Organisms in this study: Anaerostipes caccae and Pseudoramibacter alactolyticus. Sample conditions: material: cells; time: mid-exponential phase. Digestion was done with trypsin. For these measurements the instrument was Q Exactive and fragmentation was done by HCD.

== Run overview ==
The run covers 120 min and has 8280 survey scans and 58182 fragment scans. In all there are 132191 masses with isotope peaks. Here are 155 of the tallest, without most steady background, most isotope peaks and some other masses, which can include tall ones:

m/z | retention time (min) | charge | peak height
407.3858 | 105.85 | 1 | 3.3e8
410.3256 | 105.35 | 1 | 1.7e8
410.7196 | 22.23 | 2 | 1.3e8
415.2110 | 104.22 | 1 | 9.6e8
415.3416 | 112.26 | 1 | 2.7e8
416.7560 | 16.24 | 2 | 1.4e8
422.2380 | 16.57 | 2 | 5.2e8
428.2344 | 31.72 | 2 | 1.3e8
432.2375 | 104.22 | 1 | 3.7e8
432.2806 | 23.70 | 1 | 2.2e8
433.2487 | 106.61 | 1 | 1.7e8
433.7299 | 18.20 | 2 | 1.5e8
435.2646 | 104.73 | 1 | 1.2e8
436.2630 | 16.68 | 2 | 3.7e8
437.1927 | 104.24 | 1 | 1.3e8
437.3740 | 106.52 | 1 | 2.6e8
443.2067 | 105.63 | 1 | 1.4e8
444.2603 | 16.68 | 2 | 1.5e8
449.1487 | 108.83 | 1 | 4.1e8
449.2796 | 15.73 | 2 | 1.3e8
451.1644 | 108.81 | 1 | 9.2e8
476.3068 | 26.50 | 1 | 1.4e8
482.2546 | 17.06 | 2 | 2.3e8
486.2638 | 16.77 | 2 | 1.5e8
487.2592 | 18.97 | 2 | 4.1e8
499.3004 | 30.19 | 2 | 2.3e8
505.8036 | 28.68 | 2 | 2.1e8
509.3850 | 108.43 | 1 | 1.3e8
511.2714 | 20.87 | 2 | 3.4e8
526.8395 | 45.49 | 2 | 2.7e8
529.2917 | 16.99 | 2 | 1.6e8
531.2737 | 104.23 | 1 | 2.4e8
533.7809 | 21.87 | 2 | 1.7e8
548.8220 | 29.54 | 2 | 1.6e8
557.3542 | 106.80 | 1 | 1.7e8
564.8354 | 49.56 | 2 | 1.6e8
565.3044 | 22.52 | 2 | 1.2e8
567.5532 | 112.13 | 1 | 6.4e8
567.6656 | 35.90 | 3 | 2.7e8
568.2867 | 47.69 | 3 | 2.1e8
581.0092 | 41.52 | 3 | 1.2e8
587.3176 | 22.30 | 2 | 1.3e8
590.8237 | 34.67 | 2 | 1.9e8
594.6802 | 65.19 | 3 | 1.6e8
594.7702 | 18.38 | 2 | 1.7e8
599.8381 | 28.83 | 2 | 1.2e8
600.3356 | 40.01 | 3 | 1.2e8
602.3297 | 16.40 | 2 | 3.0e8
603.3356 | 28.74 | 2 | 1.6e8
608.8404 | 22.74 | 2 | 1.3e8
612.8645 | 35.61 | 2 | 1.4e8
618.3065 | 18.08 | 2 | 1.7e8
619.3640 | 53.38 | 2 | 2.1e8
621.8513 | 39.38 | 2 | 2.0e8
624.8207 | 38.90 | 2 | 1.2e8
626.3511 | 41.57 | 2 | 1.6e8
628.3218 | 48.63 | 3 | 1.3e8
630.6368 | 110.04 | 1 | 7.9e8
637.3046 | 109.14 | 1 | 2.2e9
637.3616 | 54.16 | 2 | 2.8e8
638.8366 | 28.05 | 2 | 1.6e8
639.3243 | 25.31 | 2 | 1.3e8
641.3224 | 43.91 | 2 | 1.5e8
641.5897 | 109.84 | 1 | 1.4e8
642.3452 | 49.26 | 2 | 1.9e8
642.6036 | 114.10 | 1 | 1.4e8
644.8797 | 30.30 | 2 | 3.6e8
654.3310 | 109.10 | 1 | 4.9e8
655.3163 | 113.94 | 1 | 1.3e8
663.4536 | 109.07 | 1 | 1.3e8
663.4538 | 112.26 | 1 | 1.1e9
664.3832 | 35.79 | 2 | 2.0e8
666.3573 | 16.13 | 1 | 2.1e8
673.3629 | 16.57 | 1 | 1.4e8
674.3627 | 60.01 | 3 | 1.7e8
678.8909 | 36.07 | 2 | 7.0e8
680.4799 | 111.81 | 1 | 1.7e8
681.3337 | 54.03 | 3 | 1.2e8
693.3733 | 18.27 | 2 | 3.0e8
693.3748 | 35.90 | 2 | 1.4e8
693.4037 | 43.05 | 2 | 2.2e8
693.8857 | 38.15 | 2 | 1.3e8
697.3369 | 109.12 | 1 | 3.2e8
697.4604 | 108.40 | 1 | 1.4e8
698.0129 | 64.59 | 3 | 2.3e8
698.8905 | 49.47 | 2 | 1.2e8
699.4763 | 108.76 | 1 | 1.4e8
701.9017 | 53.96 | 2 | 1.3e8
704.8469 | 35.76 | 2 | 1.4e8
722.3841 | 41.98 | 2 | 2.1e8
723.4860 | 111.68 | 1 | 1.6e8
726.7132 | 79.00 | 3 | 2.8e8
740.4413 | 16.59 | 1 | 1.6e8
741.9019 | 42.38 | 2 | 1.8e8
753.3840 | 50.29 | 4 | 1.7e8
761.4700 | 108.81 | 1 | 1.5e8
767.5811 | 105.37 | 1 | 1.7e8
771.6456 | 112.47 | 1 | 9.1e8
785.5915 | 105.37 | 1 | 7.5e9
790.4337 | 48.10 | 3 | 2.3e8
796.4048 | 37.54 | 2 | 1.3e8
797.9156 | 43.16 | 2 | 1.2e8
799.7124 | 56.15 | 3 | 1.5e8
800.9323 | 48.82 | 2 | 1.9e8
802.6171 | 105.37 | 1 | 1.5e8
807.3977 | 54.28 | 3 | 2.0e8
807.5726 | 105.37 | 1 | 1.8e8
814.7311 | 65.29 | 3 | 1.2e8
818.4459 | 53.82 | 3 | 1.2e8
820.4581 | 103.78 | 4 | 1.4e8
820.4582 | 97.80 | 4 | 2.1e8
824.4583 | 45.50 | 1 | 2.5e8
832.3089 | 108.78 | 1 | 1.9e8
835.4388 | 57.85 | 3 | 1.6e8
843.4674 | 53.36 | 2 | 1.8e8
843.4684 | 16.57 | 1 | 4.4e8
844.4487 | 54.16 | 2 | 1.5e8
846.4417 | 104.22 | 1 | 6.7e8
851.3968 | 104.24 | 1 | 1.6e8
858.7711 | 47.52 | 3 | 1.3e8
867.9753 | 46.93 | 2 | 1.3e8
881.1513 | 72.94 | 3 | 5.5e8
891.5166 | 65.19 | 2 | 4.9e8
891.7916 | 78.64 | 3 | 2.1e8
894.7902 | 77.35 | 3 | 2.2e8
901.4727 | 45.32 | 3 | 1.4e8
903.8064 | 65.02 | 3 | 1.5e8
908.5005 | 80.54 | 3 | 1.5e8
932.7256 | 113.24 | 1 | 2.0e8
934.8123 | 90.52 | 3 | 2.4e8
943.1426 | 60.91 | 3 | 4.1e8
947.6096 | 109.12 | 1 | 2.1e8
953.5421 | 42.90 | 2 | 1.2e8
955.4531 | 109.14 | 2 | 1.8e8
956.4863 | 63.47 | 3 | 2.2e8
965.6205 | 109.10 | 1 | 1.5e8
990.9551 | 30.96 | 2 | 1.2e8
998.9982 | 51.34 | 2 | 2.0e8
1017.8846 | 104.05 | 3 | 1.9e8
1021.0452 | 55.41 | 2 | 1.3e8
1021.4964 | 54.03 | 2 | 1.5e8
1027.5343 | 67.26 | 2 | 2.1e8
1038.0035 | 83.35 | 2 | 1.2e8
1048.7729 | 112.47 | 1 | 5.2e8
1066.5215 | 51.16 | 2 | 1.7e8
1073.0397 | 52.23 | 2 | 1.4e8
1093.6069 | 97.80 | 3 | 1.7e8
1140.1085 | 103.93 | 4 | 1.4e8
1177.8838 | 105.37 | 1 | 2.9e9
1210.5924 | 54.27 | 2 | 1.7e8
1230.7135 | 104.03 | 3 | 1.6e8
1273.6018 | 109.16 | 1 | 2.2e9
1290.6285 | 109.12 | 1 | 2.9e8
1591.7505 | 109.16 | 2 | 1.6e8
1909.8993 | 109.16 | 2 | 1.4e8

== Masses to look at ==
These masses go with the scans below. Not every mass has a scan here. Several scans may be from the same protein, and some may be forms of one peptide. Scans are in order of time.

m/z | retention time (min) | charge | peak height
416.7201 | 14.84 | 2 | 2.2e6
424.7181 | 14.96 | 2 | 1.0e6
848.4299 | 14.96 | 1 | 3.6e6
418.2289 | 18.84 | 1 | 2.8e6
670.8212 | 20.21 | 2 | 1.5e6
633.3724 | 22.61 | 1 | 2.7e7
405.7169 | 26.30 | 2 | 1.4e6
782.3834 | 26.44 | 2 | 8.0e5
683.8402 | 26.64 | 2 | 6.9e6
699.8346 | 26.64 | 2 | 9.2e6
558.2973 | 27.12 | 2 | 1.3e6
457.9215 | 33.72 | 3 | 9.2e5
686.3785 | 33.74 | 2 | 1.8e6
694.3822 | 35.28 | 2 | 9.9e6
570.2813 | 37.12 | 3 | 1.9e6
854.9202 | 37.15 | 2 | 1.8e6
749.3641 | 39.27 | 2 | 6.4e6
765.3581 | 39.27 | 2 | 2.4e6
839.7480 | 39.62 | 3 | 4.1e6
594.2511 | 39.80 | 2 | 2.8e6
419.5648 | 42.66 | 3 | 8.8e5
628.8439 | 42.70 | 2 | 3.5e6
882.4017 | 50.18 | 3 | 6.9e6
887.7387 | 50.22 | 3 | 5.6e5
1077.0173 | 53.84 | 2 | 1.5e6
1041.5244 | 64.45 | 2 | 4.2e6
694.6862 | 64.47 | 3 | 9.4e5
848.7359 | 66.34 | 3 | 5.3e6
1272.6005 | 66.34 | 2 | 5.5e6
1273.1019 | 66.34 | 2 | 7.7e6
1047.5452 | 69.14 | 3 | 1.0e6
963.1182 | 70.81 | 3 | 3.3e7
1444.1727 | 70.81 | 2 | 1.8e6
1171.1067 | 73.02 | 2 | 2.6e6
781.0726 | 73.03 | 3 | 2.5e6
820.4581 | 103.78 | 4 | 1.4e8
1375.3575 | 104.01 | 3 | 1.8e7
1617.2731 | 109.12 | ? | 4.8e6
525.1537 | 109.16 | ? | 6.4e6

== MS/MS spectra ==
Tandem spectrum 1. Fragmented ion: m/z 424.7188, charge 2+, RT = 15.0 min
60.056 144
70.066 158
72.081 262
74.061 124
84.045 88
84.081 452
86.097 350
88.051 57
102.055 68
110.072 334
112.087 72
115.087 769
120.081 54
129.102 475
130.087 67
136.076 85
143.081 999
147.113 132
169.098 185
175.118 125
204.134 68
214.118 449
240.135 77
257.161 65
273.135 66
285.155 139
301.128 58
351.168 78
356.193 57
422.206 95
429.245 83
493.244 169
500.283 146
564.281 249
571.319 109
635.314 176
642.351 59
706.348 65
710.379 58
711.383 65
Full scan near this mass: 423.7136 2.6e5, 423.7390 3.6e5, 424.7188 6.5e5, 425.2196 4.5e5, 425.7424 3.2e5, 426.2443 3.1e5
Best match: AAAAAAAM[Oxidation]GK
Assignment confidence: 99%
Alternatives: none found
From: DAK1 domain protein (HMP0721_0976, E6MG43)
Annotation:
84.081 immonium K-NH3
115.087 a2
129.102 y1-H2O
130.087 y1-NH3
143.081 b2
147.113 y1
204.134 y2
214.118 b3
257.161 a4
285.155 b4
351.168 y3
356.193 b5
422.206 y4
429.245 y5-CH4SO
493.244 y5
500.283 y6-CH4SO
564.281 y6
571.319 y7-CH4SO
635.314 y7
642.351 y8-CH4SO
706.348 y8

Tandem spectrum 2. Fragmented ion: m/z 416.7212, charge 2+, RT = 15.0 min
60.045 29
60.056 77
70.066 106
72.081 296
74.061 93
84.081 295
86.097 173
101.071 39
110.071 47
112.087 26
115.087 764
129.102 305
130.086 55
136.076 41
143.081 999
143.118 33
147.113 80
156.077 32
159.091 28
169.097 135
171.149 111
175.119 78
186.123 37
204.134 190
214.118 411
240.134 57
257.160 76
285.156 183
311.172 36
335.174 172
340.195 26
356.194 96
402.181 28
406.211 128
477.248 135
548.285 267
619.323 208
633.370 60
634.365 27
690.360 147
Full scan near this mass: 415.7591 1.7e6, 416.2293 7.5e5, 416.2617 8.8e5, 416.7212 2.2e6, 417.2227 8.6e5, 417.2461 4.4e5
Relative to scan 1, the neutral mass is about 16.00 Da lighter. Shared peaks include scan 1's b2, b3, b4, b5, y1 and y2. Moved by the same mass: scan 1's y3 to 335.174, y4 to 406.211, y5 to 477.248, y6 to 548.285, y7 to 619.323.
Best match: AAAAAAAMGK
Assignment confidence: 99%
Alternatives: none found
From: DAK1 domain protein (HMP0721_0976, E6MG43)
Annotation:
84.081 immonium K-NH3
115.087 a2
129.102 y1-H2O
130.086 y1-NH3
143.081 b2
147.113 y1
186.123 a3
204.134 y2
214.118 b3
257.160 a4
285.156 b4
335.174 y3
356.194 b5
406.211 y4
477.248 y5
548.285 y6
619.323 y7
690.360 y8

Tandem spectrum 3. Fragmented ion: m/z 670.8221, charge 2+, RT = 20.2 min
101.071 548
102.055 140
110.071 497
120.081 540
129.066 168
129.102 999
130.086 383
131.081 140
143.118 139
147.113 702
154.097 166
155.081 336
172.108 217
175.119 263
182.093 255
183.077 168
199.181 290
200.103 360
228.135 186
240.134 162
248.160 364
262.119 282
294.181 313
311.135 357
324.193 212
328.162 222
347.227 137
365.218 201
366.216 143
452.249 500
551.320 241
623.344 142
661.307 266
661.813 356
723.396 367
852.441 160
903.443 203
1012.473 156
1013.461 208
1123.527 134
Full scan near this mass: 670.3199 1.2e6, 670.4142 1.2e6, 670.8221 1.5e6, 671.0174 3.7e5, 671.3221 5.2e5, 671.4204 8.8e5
Best match: QAQC[Carbamidomethyl]ETAVSAFK via the M+1 peak
Assignment confidence: 99%
Alternatives: none found
From: BMC domain protein (HMP0721_1111, E6MGH8)
Annotation:
101.071 a1
102.055 immonium E
120.081 immonium F
129.102 y1-H2O
130.086 y1-NH3
147.113 y1
172.108 a2
182.093 b2-H2O
183.077 b2-NH3
200.103 b2
294.181 y2
311.135 b3-NH3
328.162 b3
365.218 y3
452.249 y4
551.320 y5
661.307 precursor-H2O++
661.813 precursor-H2O++ 13C
723.396 y7
852.441 y8
1012.473 y9

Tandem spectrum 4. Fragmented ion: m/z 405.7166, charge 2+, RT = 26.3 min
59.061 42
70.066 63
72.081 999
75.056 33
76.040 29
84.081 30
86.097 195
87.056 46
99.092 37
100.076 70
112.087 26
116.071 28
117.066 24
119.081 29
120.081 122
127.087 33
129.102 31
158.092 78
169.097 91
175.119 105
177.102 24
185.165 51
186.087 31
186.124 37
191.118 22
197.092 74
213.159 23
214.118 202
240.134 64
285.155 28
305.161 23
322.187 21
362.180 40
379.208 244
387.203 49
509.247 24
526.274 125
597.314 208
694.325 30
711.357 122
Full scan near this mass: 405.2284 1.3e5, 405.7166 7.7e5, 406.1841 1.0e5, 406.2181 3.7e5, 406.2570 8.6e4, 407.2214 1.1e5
Best match: VNAFGFR
Assignment confidence: 99%
Alternatives: none found
From: Small ribosomal subunit protein uS3 (rpsC, E6MHM0)
Annotation:
72.081 immonium V
87.056 immonium N
112.087 immonium R-NH3
120.081 immonium F
158.092 y1-NH3
175.119 y1
186.087 internal NA
186.124 a2
197.092 b2-NH3
214.118 b2
285.155 b3
305.161 y2-NH3
322.187 y2
362.180 y3-NH3
379.208 y3
509.247 y4-NH3
526.274 y4
597.314 y5
694.325 y6-NH3
711.357 y6

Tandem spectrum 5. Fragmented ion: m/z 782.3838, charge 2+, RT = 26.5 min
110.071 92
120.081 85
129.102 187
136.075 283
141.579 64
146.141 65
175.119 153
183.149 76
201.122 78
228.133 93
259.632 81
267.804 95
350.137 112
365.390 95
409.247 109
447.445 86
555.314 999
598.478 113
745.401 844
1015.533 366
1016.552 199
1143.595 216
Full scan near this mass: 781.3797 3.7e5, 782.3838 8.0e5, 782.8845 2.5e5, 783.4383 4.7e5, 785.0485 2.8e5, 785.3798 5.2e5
Best match: EGYAQGNVPMQTLR
Assignment confidence: 90%
Alternatives: none found
From: Small ribosomal subunit protein uS3 (rpsC, E6MHM0)
Annotation:
136.075 immonium Y
175.119 y1
350.137 b3
745.401 y6
1015.533 y9
1143.595 y10

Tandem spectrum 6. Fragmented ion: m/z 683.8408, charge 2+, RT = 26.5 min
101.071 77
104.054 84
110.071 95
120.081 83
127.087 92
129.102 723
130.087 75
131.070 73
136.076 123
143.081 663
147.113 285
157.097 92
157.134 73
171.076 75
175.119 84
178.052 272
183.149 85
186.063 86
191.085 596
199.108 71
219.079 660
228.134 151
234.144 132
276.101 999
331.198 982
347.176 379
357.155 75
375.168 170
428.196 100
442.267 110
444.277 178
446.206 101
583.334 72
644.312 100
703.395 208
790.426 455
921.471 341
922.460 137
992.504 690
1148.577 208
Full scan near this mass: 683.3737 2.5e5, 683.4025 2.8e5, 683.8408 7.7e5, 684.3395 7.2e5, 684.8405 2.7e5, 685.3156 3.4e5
Best match: SMGVAMSSATLPSK
Assignment confidence: 99%
Alternatives: none found
From: DAK1 domain protein (HMP0721_0976, E6MG43)
Annotation:
104.054 immonium M
129.102 y1-H2O
130.087 y1-NH3
147.113 y1
157.097 internal GV
191.085 a2
219.079 b2
228.134 internal GVA
234.144 y2
276.101 b3
331.198 y3
347.176 a4
357.155 b4-H2O
375.168 b4
428.196 b5-H2O
444.277 y4
446.206 b5
703.395 y7
790.426 y8
921.471 y9
992.504 y10
1148.577 y12

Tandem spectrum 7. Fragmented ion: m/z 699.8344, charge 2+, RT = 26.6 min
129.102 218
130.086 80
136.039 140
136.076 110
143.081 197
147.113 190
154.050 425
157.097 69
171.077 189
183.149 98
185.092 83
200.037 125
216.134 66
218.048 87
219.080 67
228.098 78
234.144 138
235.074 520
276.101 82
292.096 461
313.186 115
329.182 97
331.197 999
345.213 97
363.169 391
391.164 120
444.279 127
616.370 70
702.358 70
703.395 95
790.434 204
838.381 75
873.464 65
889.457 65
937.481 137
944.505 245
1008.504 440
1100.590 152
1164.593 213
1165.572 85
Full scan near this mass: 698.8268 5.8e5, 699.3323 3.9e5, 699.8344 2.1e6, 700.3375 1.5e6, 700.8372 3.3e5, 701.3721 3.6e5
Compared with scan 6, this peptide measures about 31.99 Da heavier. The peaks in common include that scan's y1, y2, y3, y4, y7 and y8.
Best match: SM[Oxidation]GVAM[Oxidation]SSATLPSK
Assignment confidence: 99%
Alternatives: none found
From: DAK1 domain protein (HMP0721_0976, E6MG43)
Annotation:
129.102 y1-H2O
130.086 y1-NH3
147.113 y1
157.097 internal GV
171.077 b2-CH4SO
185.092 internal PS
216.134 y2-H2O
219.080 internal AM[Oxidation]
228.098 b3-CH4SO
234.144 y2
235.074 b2
292.096 b3
313.186 y3-H2O
331.197 y3
363.169 a4
391.164 b4
444.279 y4
616.370 y6
703.395 y7
790.434 y8
873.464 y9-CH4SO
944.505 y10-CH4SO
1008.504 y10
1100.590 y12-CH4SO
1164.593 y12

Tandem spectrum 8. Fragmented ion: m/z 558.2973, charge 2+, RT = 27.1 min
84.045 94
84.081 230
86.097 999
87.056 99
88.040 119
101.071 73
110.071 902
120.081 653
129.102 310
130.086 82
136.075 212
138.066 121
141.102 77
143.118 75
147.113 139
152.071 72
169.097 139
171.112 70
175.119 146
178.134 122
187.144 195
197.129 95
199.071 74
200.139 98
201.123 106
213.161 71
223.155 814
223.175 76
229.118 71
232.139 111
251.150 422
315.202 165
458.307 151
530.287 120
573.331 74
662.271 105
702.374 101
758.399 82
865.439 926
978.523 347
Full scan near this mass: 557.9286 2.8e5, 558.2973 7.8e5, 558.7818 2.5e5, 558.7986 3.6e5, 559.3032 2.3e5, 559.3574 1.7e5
Best match: HIYEDLLGR
Assignment confidence: 99%
Alternatives: none found
From: SEC-C domain-containing protein (HMP0721_1589, E6MI56)
Annotation:
84.045 immonium E-H2O
86.097 immonium L/I
88.040 immonium D
110.071 immonium H
136.075 immonium Y
143.118 internal LG-CO
171.112 internal LG
175.119 y1
201.123 internal DL-CO
223.155 a2
229.118 internal DL
232.139 y2
251.150 b2
458.307 y4
573.331 y5
702.374 y6
865.439 y7
978.523 y8

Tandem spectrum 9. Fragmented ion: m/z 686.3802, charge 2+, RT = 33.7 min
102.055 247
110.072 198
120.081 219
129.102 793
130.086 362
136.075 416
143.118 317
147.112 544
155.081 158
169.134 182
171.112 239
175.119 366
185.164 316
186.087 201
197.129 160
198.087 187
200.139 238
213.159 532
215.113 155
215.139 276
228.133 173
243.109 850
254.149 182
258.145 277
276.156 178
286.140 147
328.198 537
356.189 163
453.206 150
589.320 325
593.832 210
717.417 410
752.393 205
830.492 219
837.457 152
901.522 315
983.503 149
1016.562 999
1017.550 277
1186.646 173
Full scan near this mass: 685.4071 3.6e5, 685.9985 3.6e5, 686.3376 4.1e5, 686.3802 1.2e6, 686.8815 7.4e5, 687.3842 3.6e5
Best match: GGAGIDALKAELEK
Assignment confidence: 99%
Alternatives: none found
From: Small ribosomal subunit protein uS3 (rpsC, E6MHM0)
Annotation:
102.055 immonium E
129.102 y1-H2O
130.086 y1-NH3
143.118 internal GI-CO
147.112 y1
171.112 internal GI
186.087 b3
200.139 internal KA
215.113 a4
243.109 b4
258.145 y2-H2O
276.156 y2
286.140 internal GID
328.198 a5
356.189 b5
453.206 b6-H2O
589.320 y5
593.832 y11++
717.417 y6
830.492 y7
837.457 b10-NH3
901.522 y8
983.503 b11
1016.562 y9
1186.646 y11

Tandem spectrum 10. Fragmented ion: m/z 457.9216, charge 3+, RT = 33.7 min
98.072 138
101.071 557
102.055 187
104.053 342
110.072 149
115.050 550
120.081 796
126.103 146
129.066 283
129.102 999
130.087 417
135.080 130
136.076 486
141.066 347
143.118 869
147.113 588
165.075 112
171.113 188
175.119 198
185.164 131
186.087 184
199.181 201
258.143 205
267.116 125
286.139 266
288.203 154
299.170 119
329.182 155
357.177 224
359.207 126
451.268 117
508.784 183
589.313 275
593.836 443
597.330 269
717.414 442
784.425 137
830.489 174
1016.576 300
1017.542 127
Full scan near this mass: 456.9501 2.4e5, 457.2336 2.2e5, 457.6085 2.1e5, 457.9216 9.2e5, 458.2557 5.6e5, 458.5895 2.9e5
The same neutral mass as scan 9, at another charge and at about the same time. The peaks in common include that scan's b3, y1, y5, y6, y7, y9 and y11++.
Best match: GGAGIDALKAELEK
Assignment confidence: 99%
Alternatives: none found
From: Small ribosomal subunit protein uS3 (rpsC, E6MHM0)
Annotation:
102.055 immonium E
115.050 b2
129.102 y1-H2O
130.087 y1-NH3
147.113 y1
186.087 b3
258.143 y2-H2O
286.139 internal GID
299.170 internal GAGI
329.182 internal KAE
357.177 internal AGID
359.207 y6++
451.268 y8++
508.784 y9++
589.313 y5
593.836 y11++
717.414 y6
830.489 y7
1016.576 y9

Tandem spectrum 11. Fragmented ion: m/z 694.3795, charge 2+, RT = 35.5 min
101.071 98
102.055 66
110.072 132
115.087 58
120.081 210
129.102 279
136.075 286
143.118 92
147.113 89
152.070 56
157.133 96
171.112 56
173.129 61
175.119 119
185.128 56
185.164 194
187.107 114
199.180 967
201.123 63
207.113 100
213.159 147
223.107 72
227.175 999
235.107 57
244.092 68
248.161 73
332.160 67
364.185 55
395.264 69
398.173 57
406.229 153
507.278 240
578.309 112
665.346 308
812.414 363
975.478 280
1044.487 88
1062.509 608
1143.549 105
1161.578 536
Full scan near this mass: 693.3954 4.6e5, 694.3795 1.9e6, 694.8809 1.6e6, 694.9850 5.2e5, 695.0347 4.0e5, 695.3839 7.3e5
Best match: ILVSYFSATGTTK
Assignment confidence: 99%
Alternatives: none found
From: Flavodoxin (HMP0721_2385, E6MK49)
Annotation:
120.081 immonium F
129.102 y1-H2O
136.075 immonium Y
147.113 y1
185.164 internal LV-CO
187.107 internal VS
199.180 a2
207.113 internal FS-CO
213.159 internal LV
227.175 b2
235.107 internal FS
248.161 y2
395.264 b4-H2O
398.173 internal SYF
406.229 y4
507.278 y5
578.309 y6
665.346 y7
812.414 y8
975.478 y9
1062.509 y10
1161.578 y11

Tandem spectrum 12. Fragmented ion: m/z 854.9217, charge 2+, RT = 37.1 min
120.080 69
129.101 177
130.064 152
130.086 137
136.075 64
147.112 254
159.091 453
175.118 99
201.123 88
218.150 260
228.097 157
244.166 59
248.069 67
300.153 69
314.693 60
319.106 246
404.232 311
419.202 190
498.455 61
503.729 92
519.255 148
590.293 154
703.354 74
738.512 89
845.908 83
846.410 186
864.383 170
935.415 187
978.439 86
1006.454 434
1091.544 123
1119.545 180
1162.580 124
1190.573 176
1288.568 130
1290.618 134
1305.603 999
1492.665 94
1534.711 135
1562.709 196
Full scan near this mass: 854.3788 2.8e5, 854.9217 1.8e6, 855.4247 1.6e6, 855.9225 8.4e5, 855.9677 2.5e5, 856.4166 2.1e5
Best match: RFDAGTSEAALADWAK
Assignment confidence: 99%
Alternatives: none found
From: Flavodoxin (HMP0721_2385, E6MK49)
Annotation:
120.080 immonium F
129.101 y1-H2O
130.086 y1-NH3
147.112 y1
159.091 immonium W
201.123 y2-NH3
218.150 y2
300.153 internal LAD
404.232 y3
419.202 b3
503.729 b10++
519.255 y4
590.293 y5
845.908 precursor-H2O++
846.410 precursor-NH3++
864.383 b8
935.415 b9
1006.454 b10
1091.544 a11
1119.545 b11
1162.580 y11
1190.573 b12
1288.568 b13-NH3
1290.618 y13
1305.603 b13
1534.711 y15-H2O
1562.709 b15

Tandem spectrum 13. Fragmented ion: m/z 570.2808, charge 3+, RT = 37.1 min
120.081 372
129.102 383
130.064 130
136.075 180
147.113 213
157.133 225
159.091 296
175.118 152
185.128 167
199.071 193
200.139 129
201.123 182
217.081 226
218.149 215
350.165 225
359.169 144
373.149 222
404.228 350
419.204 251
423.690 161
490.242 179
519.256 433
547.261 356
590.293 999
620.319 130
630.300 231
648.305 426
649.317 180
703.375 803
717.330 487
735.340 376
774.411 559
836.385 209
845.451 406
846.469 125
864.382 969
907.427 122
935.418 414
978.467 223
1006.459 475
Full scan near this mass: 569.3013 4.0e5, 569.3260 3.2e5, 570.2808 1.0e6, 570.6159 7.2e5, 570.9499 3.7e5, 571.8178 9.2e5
The same neutral mass as scan 12, in a different charge state and at about the same time. Recurring here: scan 12's b8, b9, b10, y1, y2, y3, y4 and y5.
Best match: RFDAGTSEAALADWAK
Assignment confidence: 99%
Alternatives: none found
From: Flavodoxin (HMP0721_2385, E6MK49)
Annotation:
120.081 immonium F
129.102 y1-H2O
147.113 y1
157.133 internal AL-CO
159.091 immonium W
185.128 internal AL
199.071 internal SE-H2O
200.139 y2-H2O
201.123 y2-NH3
217.081 internal SE
218.149 y2
359.169 b7-H2O++
373.149 internal ADW
404.228 y3
419.204 b3
423.690 b8-H2O++
490.242 b4
519.256 y4
547.261 b5
590.293 y5
630.300 b6-H2O
648.305 b6
703.375 y6
717.330 b7-H2O
735.340 b7
774.411 y7
836.385 a8
845.451 y8
864.382 b8
907.427 a9
935.418 b9
978.467 a10
1006.459 b10

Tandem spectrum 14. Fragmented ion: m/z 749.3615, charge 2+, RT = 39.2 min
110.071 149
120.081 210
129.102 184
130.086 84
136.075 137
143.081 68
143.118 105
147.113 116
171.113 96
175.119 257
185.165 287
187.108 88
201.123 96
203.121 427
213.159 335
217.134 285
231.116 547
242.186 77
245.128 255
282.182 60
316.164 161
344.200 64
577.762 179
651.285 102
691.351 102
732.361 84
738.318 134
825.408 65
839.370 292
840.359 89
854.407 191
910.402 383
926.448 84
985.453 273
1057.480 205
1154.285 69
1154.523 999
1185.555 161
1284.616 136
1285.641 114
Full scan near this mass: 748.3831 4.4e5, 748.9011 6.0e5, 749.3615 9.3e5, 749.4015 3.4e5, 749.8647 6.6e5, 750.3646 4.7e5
Best match: MVIPFATSGSSGMGR
Assignment confidence: 99%
Alternatives: none found
From: Flavodoxin (HMP0721_2385, E6MK49)
Annotation:
120.081 immonium F
175.119 y1
185.165 internal VI-CO
203.121 a2
213.159 internal VI
217.134 internal PF-CO
231.116 b2
245.128 internal PF
316.164 internal PFA
344.200 b3
577.762 y12++
651.285 y7
738.318 y8
839.370 y9
910.402 y10
1057.480 y11
1154.523 y12

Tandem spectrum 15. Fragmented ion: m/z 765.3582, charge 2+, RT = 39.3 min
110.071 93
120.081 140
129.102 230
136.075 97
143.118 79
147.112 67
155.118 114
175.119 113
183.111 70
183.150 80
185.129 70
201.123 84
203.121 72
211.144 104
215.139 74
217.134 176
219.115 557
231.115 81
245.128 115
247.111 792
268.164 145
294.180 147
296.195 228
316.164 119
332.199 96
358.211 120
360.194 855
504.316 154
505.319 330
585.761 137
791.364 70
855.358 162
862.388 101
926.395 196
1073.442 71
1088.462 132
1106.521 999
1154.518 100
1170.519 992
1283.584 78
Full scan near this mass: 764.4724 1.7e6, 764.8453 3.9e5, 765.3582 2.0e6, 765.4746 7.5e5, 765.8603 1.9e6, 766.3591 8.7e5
Best match: M[Oxidation]VIPFATSGSSGM[Oxidation]GR
Assignment confidence: 90%
Alternatives: none found
From: Flavodoxin (HMP0721_2385, E6MK49)
Annotation:
120.081 immonium F
175.119 y1
183.111 b2-CH4SO
183.150 internal IP-CO
211.144 internal IP
217.134 internal PF-CO
219.115 a2
245.128 internal PF
247.111 b2
296.195 b3-CH4SO
316.164 internal PFA
332.199 a3
358.211 internal IPF
360.194 b3
585.761 y12++
791.364 y9-CH4SO
855.358 y9
926.395 y10
1106.521 y12-CH4SO
1170.519 y12
1283.584 y13

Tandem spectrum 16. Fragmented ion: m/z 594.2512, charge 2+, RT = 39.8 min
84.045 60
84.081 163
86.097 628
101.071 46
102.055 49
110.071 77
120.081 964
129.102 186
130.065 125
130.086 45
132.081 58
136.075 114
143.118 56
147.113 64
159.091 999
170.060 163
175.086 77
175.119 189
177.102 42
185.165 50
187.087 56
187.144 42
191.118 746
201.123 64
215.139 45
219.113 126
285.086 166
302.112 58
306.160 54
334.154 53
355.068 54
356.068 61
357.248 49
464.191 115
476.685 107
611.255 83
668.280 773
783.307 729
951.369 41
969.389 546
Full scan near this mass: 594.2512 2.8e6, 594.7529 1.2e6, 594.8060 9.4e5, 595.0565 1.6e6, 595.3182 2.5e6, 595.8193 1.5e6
Best match: AFWDGFC[Carbamidomethyl]ER
Assignment confidence: 99%
Alternatives: none found
From: SEC-C domain-containing protein (HMP0721_1589, E6MI56)
Annotation:
84.045 immonium E-H2O
102.055 immonium E
120.081 immonium F
159.091 immonium W
175.119 y1
191.118 a2
219.113 b2
302.112 internal WD
306.160 internal FW-CO
334.154 internal FW
464.191 y3
476.685 y7-NH3++
611.255 y4
668.280 y5
783.307 y6
951.369 y7-H2O
969.389 y7

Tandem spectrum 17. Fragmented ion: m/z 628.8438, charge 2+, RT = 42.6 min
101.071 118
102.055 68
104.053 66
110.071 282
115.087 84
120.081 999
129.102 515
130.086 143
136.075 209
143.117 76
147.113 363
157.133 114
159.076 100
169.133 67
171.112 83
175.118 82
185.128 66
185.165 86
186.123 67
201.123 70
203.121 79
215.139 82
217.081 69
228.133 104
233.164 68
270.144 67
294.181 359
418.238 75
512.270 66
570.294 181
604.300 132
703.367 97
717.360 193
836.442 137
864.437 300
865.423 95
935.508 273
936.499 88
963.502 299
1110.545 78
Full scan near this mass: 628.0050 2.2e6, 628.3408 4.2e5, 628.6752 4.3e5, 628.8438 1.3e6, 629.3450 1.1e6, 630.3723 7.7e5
Best match: RGIAGDFFVFK
Assignment confidence: 99%
Alternatives: none found
From: DAK1 domain protein (HMP0721_0976, E6MG43)
Annotation:
120.081 immonium F
129.102 y1-H2O
130.086 y1-NH3
143.117 internal GI-CO
147.113 y1
157.133 internal IA-CO
171.112 internal GI
185.128 internal IA
294.181 y2
570.294 b6
717.360 b7
836.442 a8
864.437 b8
935.508 a9
963.502 b9

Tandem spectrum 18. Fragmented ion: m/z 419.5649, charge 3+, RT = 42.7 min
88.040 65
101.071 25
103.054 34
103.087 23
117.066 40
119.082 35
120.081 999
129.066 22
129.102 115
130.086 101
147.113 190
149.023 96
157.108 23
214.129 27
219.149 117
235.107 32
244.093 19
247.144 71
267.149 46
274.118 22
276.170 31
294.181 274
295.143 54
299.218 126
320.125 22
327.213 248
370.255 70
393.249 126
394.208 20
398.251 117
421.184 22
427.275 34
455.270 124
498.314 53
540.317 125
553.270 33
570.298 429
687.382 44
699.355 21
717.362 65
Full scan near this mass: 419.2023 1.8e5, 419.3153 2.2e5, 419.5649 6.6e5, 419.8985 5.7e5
The same neutral mass as scan 17, at another charge and at about the same time. The peaks in common include scan 17's b6, b7, y1 and y2.
Best match: RGIAGDFFVFK
Assignment confidence: 99%
Alternatives: none found
From: DAK1 domain protein (HMP0721_0976, E6MG43)
Annotation:
88.040 immonium D
101.071 internal AG-CO
120.081 immonium F
129.066 internal AG
129.102 y1-H2O
130.086 y1-NH3
147.113 y1
214.129 b2
219.149 internal FV-CO
244.093 internal AGD
247.144 internal FV
267.149 internal FF-CO
276.170 y2-H2O
294.181 y2
295.143 internal FF
299.218 a3
320.125 internal GDF
327.213 b3
370.255 a4
393.249 y3
394.208 internal FFV
398.251 b4
427.275 a5
455.270 b5
540.317 y4
553.270 b6-NH3
570.298 b6
687.382 y5
699.355 b7-H2O
717.362 b7

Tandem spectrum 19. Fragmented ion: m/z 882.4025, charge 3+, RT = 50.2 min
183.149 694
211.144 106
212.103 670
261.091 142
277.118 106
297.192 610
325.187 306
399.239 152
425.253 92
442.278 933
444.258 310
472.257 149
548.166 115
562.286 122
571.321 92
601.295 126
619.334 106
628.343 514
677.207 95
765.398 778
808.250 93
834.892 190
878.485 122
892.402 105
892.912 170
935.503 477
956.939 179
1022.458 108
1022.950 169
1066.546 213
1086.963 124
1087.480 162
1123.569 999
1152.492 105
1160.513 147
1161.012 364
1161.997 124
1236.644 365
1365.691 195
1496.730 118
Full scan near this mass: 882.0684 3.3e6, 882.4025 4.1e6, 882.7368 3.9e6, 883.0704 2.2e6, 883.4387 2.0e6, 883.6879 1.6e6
Best match: GGPIFEMEDGDMEIGMGIHGEPGIR via the M+1 peak
Assignment confidence: 99%
Alternatives: none found
From: DAK1 domain protein (HMP0721_0976, E6MG43)
Annotation:
183.149 internal PI-CO
211.144 internal PI
212.103 b3
261.091 internal EM
277.118 internal FE
297.192 a4
325.187 b4
425.253 y4-NH3
442.278 y4
444.258 a5
472.257 b5
562.286 y11++
571.321 y5
601.295 b6
628.343 y6
765.398 y7
834.892 y16++
878.485 y8
892.402 y17++
892.912 y17++ 13C
935.503 y9
956.939 y18++
1022.458 y19++
1066.546 y10
1086.963 y20++
1123.569 y11
1160.513 y21++
1161.012 y21++ 13C
1236.644 y12
1365.691 y13
1496.730 y14

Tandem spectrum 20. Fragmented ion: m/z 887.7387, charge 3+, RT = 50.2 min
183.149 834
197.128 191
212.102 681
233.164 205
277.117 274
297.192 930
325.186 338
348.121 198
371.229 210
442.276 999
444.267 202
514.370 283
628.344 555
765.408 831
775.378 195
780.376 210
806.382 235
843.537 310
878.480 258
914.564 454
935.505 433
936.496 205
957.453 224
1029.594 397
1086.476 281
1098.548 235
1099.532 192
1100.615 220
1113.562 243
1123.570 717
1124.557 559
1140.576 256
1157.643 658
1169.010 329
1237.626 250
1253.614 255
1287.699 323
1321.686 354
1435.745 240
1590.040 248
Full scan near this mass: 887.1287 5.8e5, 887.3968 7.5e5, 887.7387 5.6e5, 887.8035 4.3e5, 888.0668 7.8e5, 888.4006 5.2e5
Best match: GGPIFEM[Oxidation]EDGDMEIGMGIHGEPGIR via the M+1 peak
Assignment confidence: 80%
Alternatives: GGPIFEMEDGDM[Oxidation]EIGMGIHGEPGIR via the M+1 peak, 10%
From: DAK1 domain protein (HMP0721_0976, E6MG43)
Annotation (first sequence):
212.102 b3
297.192 a4
325.186 b4
442.276 y4
628.344 y6
806.382 y15++
878.480 y8
935.505 y9
1123.570 y11

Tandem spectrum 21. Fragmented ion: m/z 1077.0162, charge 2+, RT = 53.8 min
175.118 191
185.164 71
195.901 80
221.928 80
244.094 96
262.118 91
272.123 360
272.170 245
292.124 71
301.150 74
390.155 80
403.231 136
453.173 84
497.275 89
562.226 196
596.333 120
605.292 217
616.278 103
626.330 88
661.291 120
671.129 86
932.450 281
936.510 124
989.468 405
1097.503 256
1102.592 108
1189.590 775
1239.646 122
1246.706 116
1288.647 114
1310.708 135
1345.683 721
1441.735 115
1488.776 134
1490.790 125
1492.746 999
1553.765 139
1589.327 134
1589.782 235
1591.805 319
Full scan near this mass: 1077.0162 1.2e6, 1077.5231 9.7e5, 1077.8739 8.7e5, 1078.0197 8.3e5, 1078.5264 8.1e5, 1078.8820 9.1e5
Best match: FNDGQVFGVLSGPMVSDVER
Assignment confidence: 99%
Alternatives: none found
From: BMC domain protein (HMP0721_1111, E6MGH8)
Annotation:
175.118 y1
262.118 b2
403.231 y3
562.226 b5
605.292 y5
661.291 b6
932.450 y8
989.468 y9
1189.590 y11
1288.647 y12
1345.683 y13
1492.746 y14
1591.805 y15

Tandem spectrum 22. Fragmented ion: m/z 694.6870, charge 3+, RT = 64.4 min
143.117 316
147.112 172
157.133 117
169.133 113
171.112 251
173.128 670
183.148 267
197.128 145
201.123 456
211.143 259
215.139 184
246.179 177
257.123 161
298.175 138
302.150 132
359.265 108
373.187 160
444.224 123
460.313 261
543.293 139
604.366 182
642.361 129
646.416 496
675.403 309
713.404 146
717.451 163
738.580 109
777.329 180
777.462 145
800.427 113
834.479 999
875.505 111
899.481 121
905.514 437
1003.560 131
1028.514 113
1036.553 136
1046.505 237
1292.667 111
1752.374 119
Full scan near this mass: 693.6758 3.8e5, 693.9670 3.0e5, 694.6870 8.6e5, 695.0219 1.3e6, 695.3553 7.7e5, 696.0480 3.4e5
Best match: GLVGPFAASMDMAGMSVTLVK
Assignment confidence: 99%
Alternatives: none found
From: DAK1 domain protein (HMP0721_0976, E6MG43)
Annotation:
143.117 a2
147.112 y1
171.112 b2
173.128 internal VT-CO
197.128 internal TL-H2O
201.123 internal VT
215.139 internal TL
246.179 y2
302.150 internal GPF
359.265 y3
373.187 internal GPFA
460.313 y4
642.361 b7
646.416 y6
713.404 b8
777.462 y7
800.427 b9
834.479 y8
905.514 y9
1036.553 y10
1046.505 b11

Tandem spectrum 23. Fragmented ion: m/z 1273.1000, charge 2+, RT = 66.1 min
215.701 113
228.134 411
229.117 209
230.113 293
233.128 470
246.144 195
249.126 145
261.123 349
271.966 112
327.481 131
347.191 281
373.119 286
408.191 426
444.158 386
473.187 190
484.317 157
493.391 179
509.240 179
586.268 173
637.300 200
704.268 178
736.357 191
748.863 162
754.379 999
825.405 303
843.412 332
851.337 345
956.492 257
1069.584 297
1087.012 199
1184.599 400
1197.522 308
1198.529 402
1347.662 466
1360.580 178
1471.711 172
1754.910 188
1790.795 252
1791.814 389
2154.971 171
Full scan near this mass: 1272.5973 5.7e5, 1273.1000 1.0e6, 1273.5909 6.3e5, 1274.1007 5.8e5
Best match: LDDELKELLDYPC[Carbamidomethyl]DAPYFTQV via the M+1 peak
Assignment confidence: 99%
Alternatives: none found
From: DAK1 domain protein (HMP0721_0976, E6MG43)
Annotation:
228.134 y2-H2O
229.117 b2
230.113 internal TQ
233.128 internal YP-CO
246.144 y2
261.123 internal YP
347.191 y3
373.119 internal PC[Carbamidomethyl]D
408.191 internal PYF
473.187 b4
509.240 internal PYFT
586.268 b5
637.300 internal PYFTQ
704.268 internal PC[Carbamidomethyl]DAPY
736.357 y6-H2O
754.379 y6
825.405 y7
843.412 b7
956.492 b8
1069.584 b9
1184.599 b10
1197.522 y10
1198.529 y10 13C
1347.662 b11
1360.580 y11
1790.795 b15
1791.814 b15 13C

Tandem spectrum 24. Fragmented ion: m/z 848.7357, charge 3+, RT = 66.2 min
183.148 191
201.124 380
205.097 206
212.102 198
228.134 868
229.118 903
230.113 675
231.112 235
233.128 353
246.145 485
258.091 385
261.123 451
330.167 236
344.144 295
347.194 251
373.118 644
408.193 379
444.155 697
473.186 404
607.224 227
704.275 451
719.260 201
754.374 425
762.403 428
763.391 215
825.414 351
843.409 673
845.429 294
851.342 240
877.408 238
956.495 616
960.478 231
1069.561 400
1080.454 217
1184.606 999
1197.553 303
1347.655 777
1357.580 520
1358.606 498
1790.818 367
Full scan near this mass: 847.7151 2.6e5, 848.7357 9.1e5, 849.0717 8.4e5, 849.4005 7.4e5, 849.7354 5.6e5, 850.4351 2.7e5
Best match: LDDELKELLDYPC[Carbamidomethyl]DAPYFTQV
Assignment confidence: 99%
Alternatives: none found
From: DAK1 domain protein (HMP0721_0976, E6MG43)
Annotation:
201.124 a2
212.102 internal TQ-H2O
228.134 y2-H2O
229.118 b2
230.113 internal TQ
233.128 internal YP-CO
246.145 y2
258.091 internal PC[Carbamidomethyl]
261.123 internal YP
330.167 y3-NH3
344.144 b3
347.194 y3
373.118 internal PC[Carbamidomethyl]D
408.193 internal PYF
444.155 internal PC[Carbamidomethyl]DA
473.186 b4
704.275 internal PC[Carbamidomethyl]DAPY
754.374 y6
825.414 y7
843.409 b7
956.495 b8
1069.561 b9
1184.606 b10
1347.655 b11
1790.818 b15

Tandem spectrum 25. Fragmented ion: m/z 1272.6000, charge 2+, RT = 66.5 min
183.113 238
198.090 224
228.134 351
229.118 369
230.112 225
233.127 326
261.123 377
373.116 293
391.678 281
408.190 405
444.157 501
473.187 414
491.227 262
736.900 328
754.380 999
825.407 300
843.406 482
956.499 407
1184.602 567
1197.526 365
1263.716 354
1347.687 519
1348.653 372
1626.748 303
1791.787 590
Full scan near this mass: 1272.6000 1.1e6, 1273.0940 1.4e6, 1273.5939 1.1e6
Same neutral mass as scan 24, at another charge and at about the same time. Recurring here: scan 24's b2, b4, b7, b8, b10, y6 and y7.
Best match: LDDELKELLDYPC[Carbamidomethyl]DAPYFTQV
Assignment confidence: 90%
Alternatives: none found
From: DAK1 domain protein (HMP0721_0976, E6MG43)
Annotation:
228.134 y2-H2O
229.118 b2
230.112 internal TQ
233.127 internal YP-CO
261.123 internal YP
373.116 internal PC[Carbamidomethyl]D
408.190 internal PYF
444.157 internal PC[Carbamidomethyl]DA
473.187 b4
754.380 y6
825.407 y7
843.406 b7
956.499 b8
1184.602 b10
1197.526 y10
1347.687 b11

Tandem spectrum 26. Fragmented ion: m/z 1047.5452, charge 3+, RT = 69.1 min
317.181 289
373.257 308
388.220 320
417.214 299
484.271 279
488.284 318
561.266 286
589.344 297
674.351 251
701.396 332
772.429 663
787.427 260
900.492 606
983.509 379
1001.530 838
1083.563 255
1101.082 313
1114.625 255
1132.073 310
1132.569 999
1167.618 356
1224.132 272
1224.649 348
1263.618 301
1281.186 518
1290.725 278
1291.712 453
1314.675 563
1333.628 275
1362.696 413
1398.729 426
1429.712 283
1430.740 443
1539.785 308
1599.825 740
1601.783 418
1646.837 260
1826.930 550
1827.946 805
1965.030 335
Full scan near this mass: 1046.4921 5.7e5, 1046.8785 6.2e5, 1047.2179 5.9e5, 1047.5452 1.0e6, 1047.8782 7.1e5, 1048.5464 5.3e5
Best match: GSSIAYLIAPAMHGAVGIDEALTQANVDVVR via the M+2 peak
Assignment confidence: 99%
Alternatives: none found
From: BMC domain protein (HMP0721_1111, E6MGH8)
Annotation:
373.257 y3
488.284 y4
561.266 b6-H2O
674.351 b7-H2O
701.396 y6
772.429 y7
787.427 b8-H2O
900.492 y8
983.509 y9-H2O
1001.530 y9
1083.563 y21++
1114.625 y10
1132.073 y22++
1132.569 y22++ 13C
1167.618 y23++
1224.132 y24++
1314.675 y12
1429.712 y13
1539.785 b16
1599.825 y15
1826.930 y18
1827.946 y18 13C

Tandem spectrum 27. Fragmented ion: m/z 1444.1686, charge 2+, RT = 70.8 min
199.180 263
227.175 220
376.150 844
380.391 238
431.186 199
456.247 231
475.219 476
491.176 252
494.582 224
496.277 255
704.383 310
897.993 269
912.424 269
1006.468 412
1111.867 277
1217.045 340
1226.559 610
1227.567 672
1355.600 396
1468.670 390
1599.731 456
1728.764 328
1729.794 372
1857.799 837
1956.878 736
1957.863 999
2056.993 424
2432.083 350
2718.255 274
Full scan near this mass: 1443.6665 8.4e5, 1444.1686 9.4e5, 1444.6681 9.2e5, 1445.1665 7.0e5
Best match: LINDPYDVVEEMLEGYC[Carbamidomethyl]AAHASYVK via the M+1 peak
Assignment confidence: 98%
Alternatives: none found
From: DAK1 domain protein (HMP0721_0976, E6MG43)
Annotation:
199.180 a2
227.175 b2
376.150 internal DPY
456.247 b4
475.219 internal PYDV
491.176 internal DPYD
496.277 y4
704.383 y6
1006.468 y9
1226.559 y11
1227.567 y11 13C
1355.600 y12
1468.670 y13
1599.731 y14
1728.764 y15
1857.799 y16
1956.878 y17

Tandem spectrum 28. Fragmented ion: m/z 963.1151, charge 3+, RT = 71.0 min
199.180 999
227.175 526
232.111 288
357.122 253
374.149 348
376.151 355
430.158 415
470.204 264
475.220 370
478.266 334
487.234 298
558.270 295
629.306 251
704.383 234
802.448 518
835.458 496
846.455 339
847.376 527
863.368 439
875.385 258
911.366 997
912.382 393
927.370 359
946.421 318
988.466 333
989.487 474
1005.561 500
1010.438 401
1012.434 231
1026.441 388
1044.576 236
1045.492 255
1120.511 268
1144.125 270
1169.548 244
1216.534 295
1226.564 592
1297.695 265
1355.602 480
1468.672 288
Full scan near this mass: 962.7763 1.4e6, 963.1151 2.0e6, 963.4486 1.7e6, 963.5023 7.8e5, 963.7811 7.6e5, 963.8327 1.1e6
Best match: LINDPYDVVEEMLEGYC[Carbamidomethyl]AAHASYVK via the M+1 peak
Assignment confidence: 65%
Alternatives: LIN[Deamidated]DPYDVVEEMLEGYC[Carbamidomethyl]AAHASYVK, 25%
From: DAK1 domain protein (HMP0721_0976, E6MG43)
Annotation (first sequence):
199.180 a2
227.175 b2
376.151 internal DPY
475.220 internal PYDV
478.266 y4-H2O
704.383 y6
846.455 y8
988.466 y9-H2O
1169.548 y10
1226.564 y11
1355.602 y12
1468.672 y13

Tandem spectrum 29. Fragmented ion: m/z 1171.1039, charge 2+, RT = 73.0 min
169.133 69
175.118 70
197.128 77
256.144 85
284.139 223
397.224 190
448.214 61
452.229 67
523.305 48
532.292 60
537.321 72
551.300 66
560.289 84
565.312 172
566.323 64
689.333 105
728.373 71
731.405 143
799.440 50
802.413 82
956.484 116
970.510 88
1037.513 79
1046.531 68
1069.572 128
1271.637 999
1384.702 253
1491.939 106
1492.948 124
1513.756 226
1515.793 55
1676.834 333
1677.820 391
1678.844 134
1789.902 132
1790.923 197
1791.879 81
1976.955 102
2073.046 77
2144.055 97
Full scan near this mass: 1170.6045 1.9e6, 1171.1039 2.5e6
Best match: VPAPWLYELPQWEGILSADR via the M+1 peak
Assignment confidence: 99%
Alternatives: none found
From: SEC-C domain-containing protein (HMP0721_1589, E6MI56)
Annotation:
169.133 a2
175.118 y1
197.128 b2
256.144 internal PW-CO
284.139 internal PW
397.224 internal PWL
448.214 y4
452.229 internal PAPW
551.300 b5
560.289 internal PWLY
565.312 internal PAPWL
728.373 internal PAPWLY
731.405 y7
802.413 internal PWLYEL
956.484 b8
1046.531 y9
1069.572 b9
1271.637 y11
1384.702 y12
1513.756 y13
1676.834 y14
1789.902 y15
2073.046 y17
2144.055 y18

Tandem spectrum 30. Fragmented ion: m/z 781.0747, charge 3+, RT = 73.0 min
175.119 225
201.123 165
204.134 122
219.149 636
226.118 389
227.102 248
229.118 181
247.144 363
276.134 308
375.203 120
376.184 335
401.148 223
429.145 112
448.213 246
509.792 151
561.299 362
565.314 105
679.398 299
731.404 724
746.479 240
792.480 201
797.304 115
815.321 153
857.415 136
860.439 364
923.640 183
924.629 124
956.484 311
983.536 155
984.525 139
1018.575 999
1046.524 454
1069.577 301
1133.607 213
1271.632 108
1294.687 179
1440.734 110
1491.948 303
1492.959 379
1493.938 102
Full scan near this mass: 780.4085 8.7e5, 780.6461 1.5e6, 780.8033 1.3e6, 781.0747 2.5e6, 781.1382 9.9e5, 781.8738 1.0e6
Best match: VPAPWLYELPQWEGILSADR via the M+1 peak
Assignment confidence: 90%
Alternatives: none found
From: SEC-C domain-containing protein (HMP0721_1589, E6MI56)
Annotation:
175.119 y1
448.213 y4
561.299 y5
565.314 internal PAPWL
731.404 y7
860.439 y8
956.484 b8
1046.524 y9
1069.577 b9
1271.632 y11
1294.687 b11

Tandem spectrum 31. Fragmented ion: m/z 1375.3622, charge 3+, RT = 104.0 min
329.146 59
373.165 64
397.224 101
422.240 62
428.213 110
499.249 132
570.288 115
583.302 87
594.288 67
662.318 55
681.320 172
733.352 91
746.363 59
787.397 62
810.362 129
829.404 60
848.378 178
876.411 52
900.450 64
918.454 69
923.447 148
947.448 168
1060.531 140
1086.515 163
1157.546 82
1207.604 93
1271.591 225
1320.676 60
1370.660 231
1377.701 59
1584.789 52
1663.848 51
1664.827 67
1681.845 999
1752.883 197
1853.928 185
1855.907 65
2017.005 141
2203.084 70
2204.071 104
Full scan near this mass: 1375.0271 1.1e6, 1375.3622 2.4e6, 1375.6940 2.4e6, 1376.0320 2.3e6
Best match: AAADVAAYDVIFLGFPIWWYTAPTIVNAYLESGDFAGK via the M+1 peak
Assignment confidence: 99%
Alternatives: none found
From: Flavodoxin (HMP0721_2385, E6MK49)
Annotation:
329.146 b4
373.165 internal WW
397.224 internal PIW
422.240 y4
428.213 b5
499.249 b6
570.288 b7
583.302 internal PIWW
594.288 y6
681.320 y7
733.352 b8
746.363 internal PIWWY
810.362 y8
848.378 b9
918.454 y18-H2O++
923.447 y9
947.448 b10
1060.531 b11
1086.515 y10
1157.546 y11
1207.604 b12
1271.591 y12
1320.676 b13
1370.660 y13
1377.701 b14
1584.789 y15
1663.848 y16-H2O
1664.827 y16-NH3
1681.845 y16
1752.883 y17
1853.928 y18
2017.005 y19
2203.084 y20
2204.071 y20 13C

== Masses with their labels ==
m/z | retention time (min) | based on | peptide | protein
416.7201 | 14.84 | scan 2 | AAAAAAAMGK | DAK1 domain protein (E6MG43)
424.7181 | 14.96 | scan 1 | AAAAAAAM[Oxidation]GK | DAK1 domain protein (E6MG43)
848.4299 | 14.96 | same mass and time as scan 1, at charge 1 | AAAAAAAM[Oxidation]GK | DAK1 domain protein (E6MG43)
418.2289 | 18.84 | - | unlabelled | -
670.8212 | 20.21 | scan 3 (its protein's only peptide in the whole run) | QAQC[Carbamidomethyl]ETAVSAFK via the M+1 peak | BMC domain protein (E6MGH8) (rests on one peptide)
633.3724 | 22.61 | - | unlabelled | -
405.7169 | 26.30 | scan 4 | VNAFGFR | rpsC
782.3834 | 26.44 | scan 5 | EGYAQGNVPMQTLR | rpsC
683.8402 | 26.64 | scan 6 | SMGVAMSSATLPSK | DAK1 domain protein (E6MG43)
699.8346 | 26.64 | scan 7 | SM[Oxidation]GVAM[Oxidation]SSATLPSK | DAK1 domain protein (E6MG43)
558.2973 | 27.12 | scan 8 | HIYEDLLGR | SEC-C domain-containing protein (E6MI56)
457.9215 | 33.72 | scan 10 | GGAGIDALKAELEK | rpsC
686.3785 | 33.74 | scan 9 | GGAGIDALKAELEK | rpsC
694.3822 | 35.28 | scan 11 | ILVSYFSATGTTK | Flavodoxin (E6MK49)
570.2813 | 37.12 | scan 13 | RFDAGTSEAALADWAK | Flavodoxin (E6MK49)
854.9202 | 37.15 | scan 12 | RFDAGTSEAALADWAK | Flavodoxin (E6MK49)
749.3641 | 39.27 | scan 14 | MVIPFATSGSSGMGR | Flavodoxin (E6MK49)
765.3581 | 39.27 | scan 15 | M[Oxidation]VIPFATSGSSGM[Oxidation]GR | Flavodoxin (E6MK49)
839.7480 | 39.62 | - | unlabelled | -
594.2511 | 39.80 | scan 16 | AFWDGFC[Carbamidomethyl]ER | SEC-C domain-containing protein (E6MI56)
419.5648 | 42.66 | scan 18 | RGIAGDFFVFK | DAK1 domain protein (E6MG43)
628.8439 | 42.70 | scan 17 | RGIAGDFFVFK | DAK1 domain protein (E6MG43)
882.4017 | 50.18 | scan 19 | GGPIFEMEDGDMEIGMGIHGEPGIR via the M+1 peak | DAK1 domain protein (E6MG43)
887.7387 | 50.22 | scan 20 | GGPIFEM[Oxidation]EDGDMEIGMGIHGEPGIR via the M+1 peak (site uncertain) | DAK1 domain protein (E6MG43)
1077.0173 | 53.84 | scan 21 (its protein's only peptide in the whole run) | FNDGQVFGVLSGPMVSDVER | BMC domain protein (E6MGH8) (rests on one peptide)
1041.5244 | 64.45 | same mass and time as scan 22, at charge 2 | GLVGPFAASMDMAGMSVTLVK | DAK1 domain protein (E6MG43)
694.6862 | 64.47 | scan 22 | GLVGPFAASMDMAGMSVTLVK | DAK1 domain protein (E6MG43)
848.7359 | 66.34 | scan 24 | LDDELKELLDYPC[Carbamidomethyl]DAPYFTQV | DAK1 domain protein (E6MG43)
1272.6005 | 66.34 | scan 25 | LDDELKELLDYPC[Carbamidomethyl]DAPYFTQV | DAK1 domain protein (E6MG43)
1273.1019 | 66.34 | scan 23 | LDDELKELLDYPC[Carbamidomethyl]DAPYFTQV via the M+1 peak | DAK1 domain protein (E6MG43)
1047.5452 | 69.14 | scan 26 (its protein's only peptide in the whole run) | GSSIAYLIAPAMHGAVGIDEALTQANVDVVR via the M+2 peak | BMC domain protein (E6MGH8) (rests on one peptide)
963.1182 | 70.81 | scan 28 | LINDPYDVVEEMLEGYC[Carbamidomethyl]AAHASYVK via the M+1 peak (uncertain) | DAK1 domain protein (E6MG43)
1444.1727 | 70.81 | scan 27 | LINDPYDVVEEMLEGYC[Carbamidomethyl]AAHASYVK via the M+1 peak | DAK1 domain protein (E6MG43)
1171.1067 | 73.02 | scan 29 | VPAPWLYELPQWEGILSADR via the M+1 peak | SEC-C domain-containing protein (E6MI56)
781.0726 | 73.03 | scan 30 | VPAPWLYELPQWEGILSADR via the M+1 peak | SEC-C domain-containing protein (E6MI56)
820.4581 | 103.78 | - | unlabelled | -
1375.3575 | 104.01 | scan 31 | AAADVAAYDVIFLGFPIWWYTAPTIVNAYLESGDFAGK via the M+1 peak | Flavodoxin (E6MK49)
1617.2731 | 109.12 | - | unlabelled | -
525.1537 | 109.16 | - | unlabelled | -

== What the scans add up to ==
- Scans 1, 2, 6, 7, 17, 18, 19, 20, 22, 23, 24, 25, 27 and 28: 7 peptides of DAK1 domain protein (HMP0721_0976, E6MG43). These scans cover residues 6-30, 154-174, 192-230 and 296-337 of its 337 residues.
- Scans 3, 21 and 26: 3 peptides of BMC domain protein (HMP0721_1111, E6MGH8). These scans cover residues 75-94, 141-171 and 190-201 of its 214 residues.
- Scans 4, 5, 9 and 10: 3 peptides of Small ribosomal subunit protein uS3 (rpsC, E6MHM0). These scans cover residues 5-11, 80-93 and 166-179 of its 240 residues.
- Scans 8, 16, 29 and 30: 3 peptides of SEC-C domain-containing protein (HMP0721_1589, E6MI56). These scans cover residues 23-31, 34-42 and 108-127 of its 168 residues.
- Scans 11, 12, 13, 14, 15 and 31: 4 peptides of Flavodoxin (HMP0721_2385, E6MK49). These scans cover residues 4-16, 69-121 and 140-155 of its 159 residues.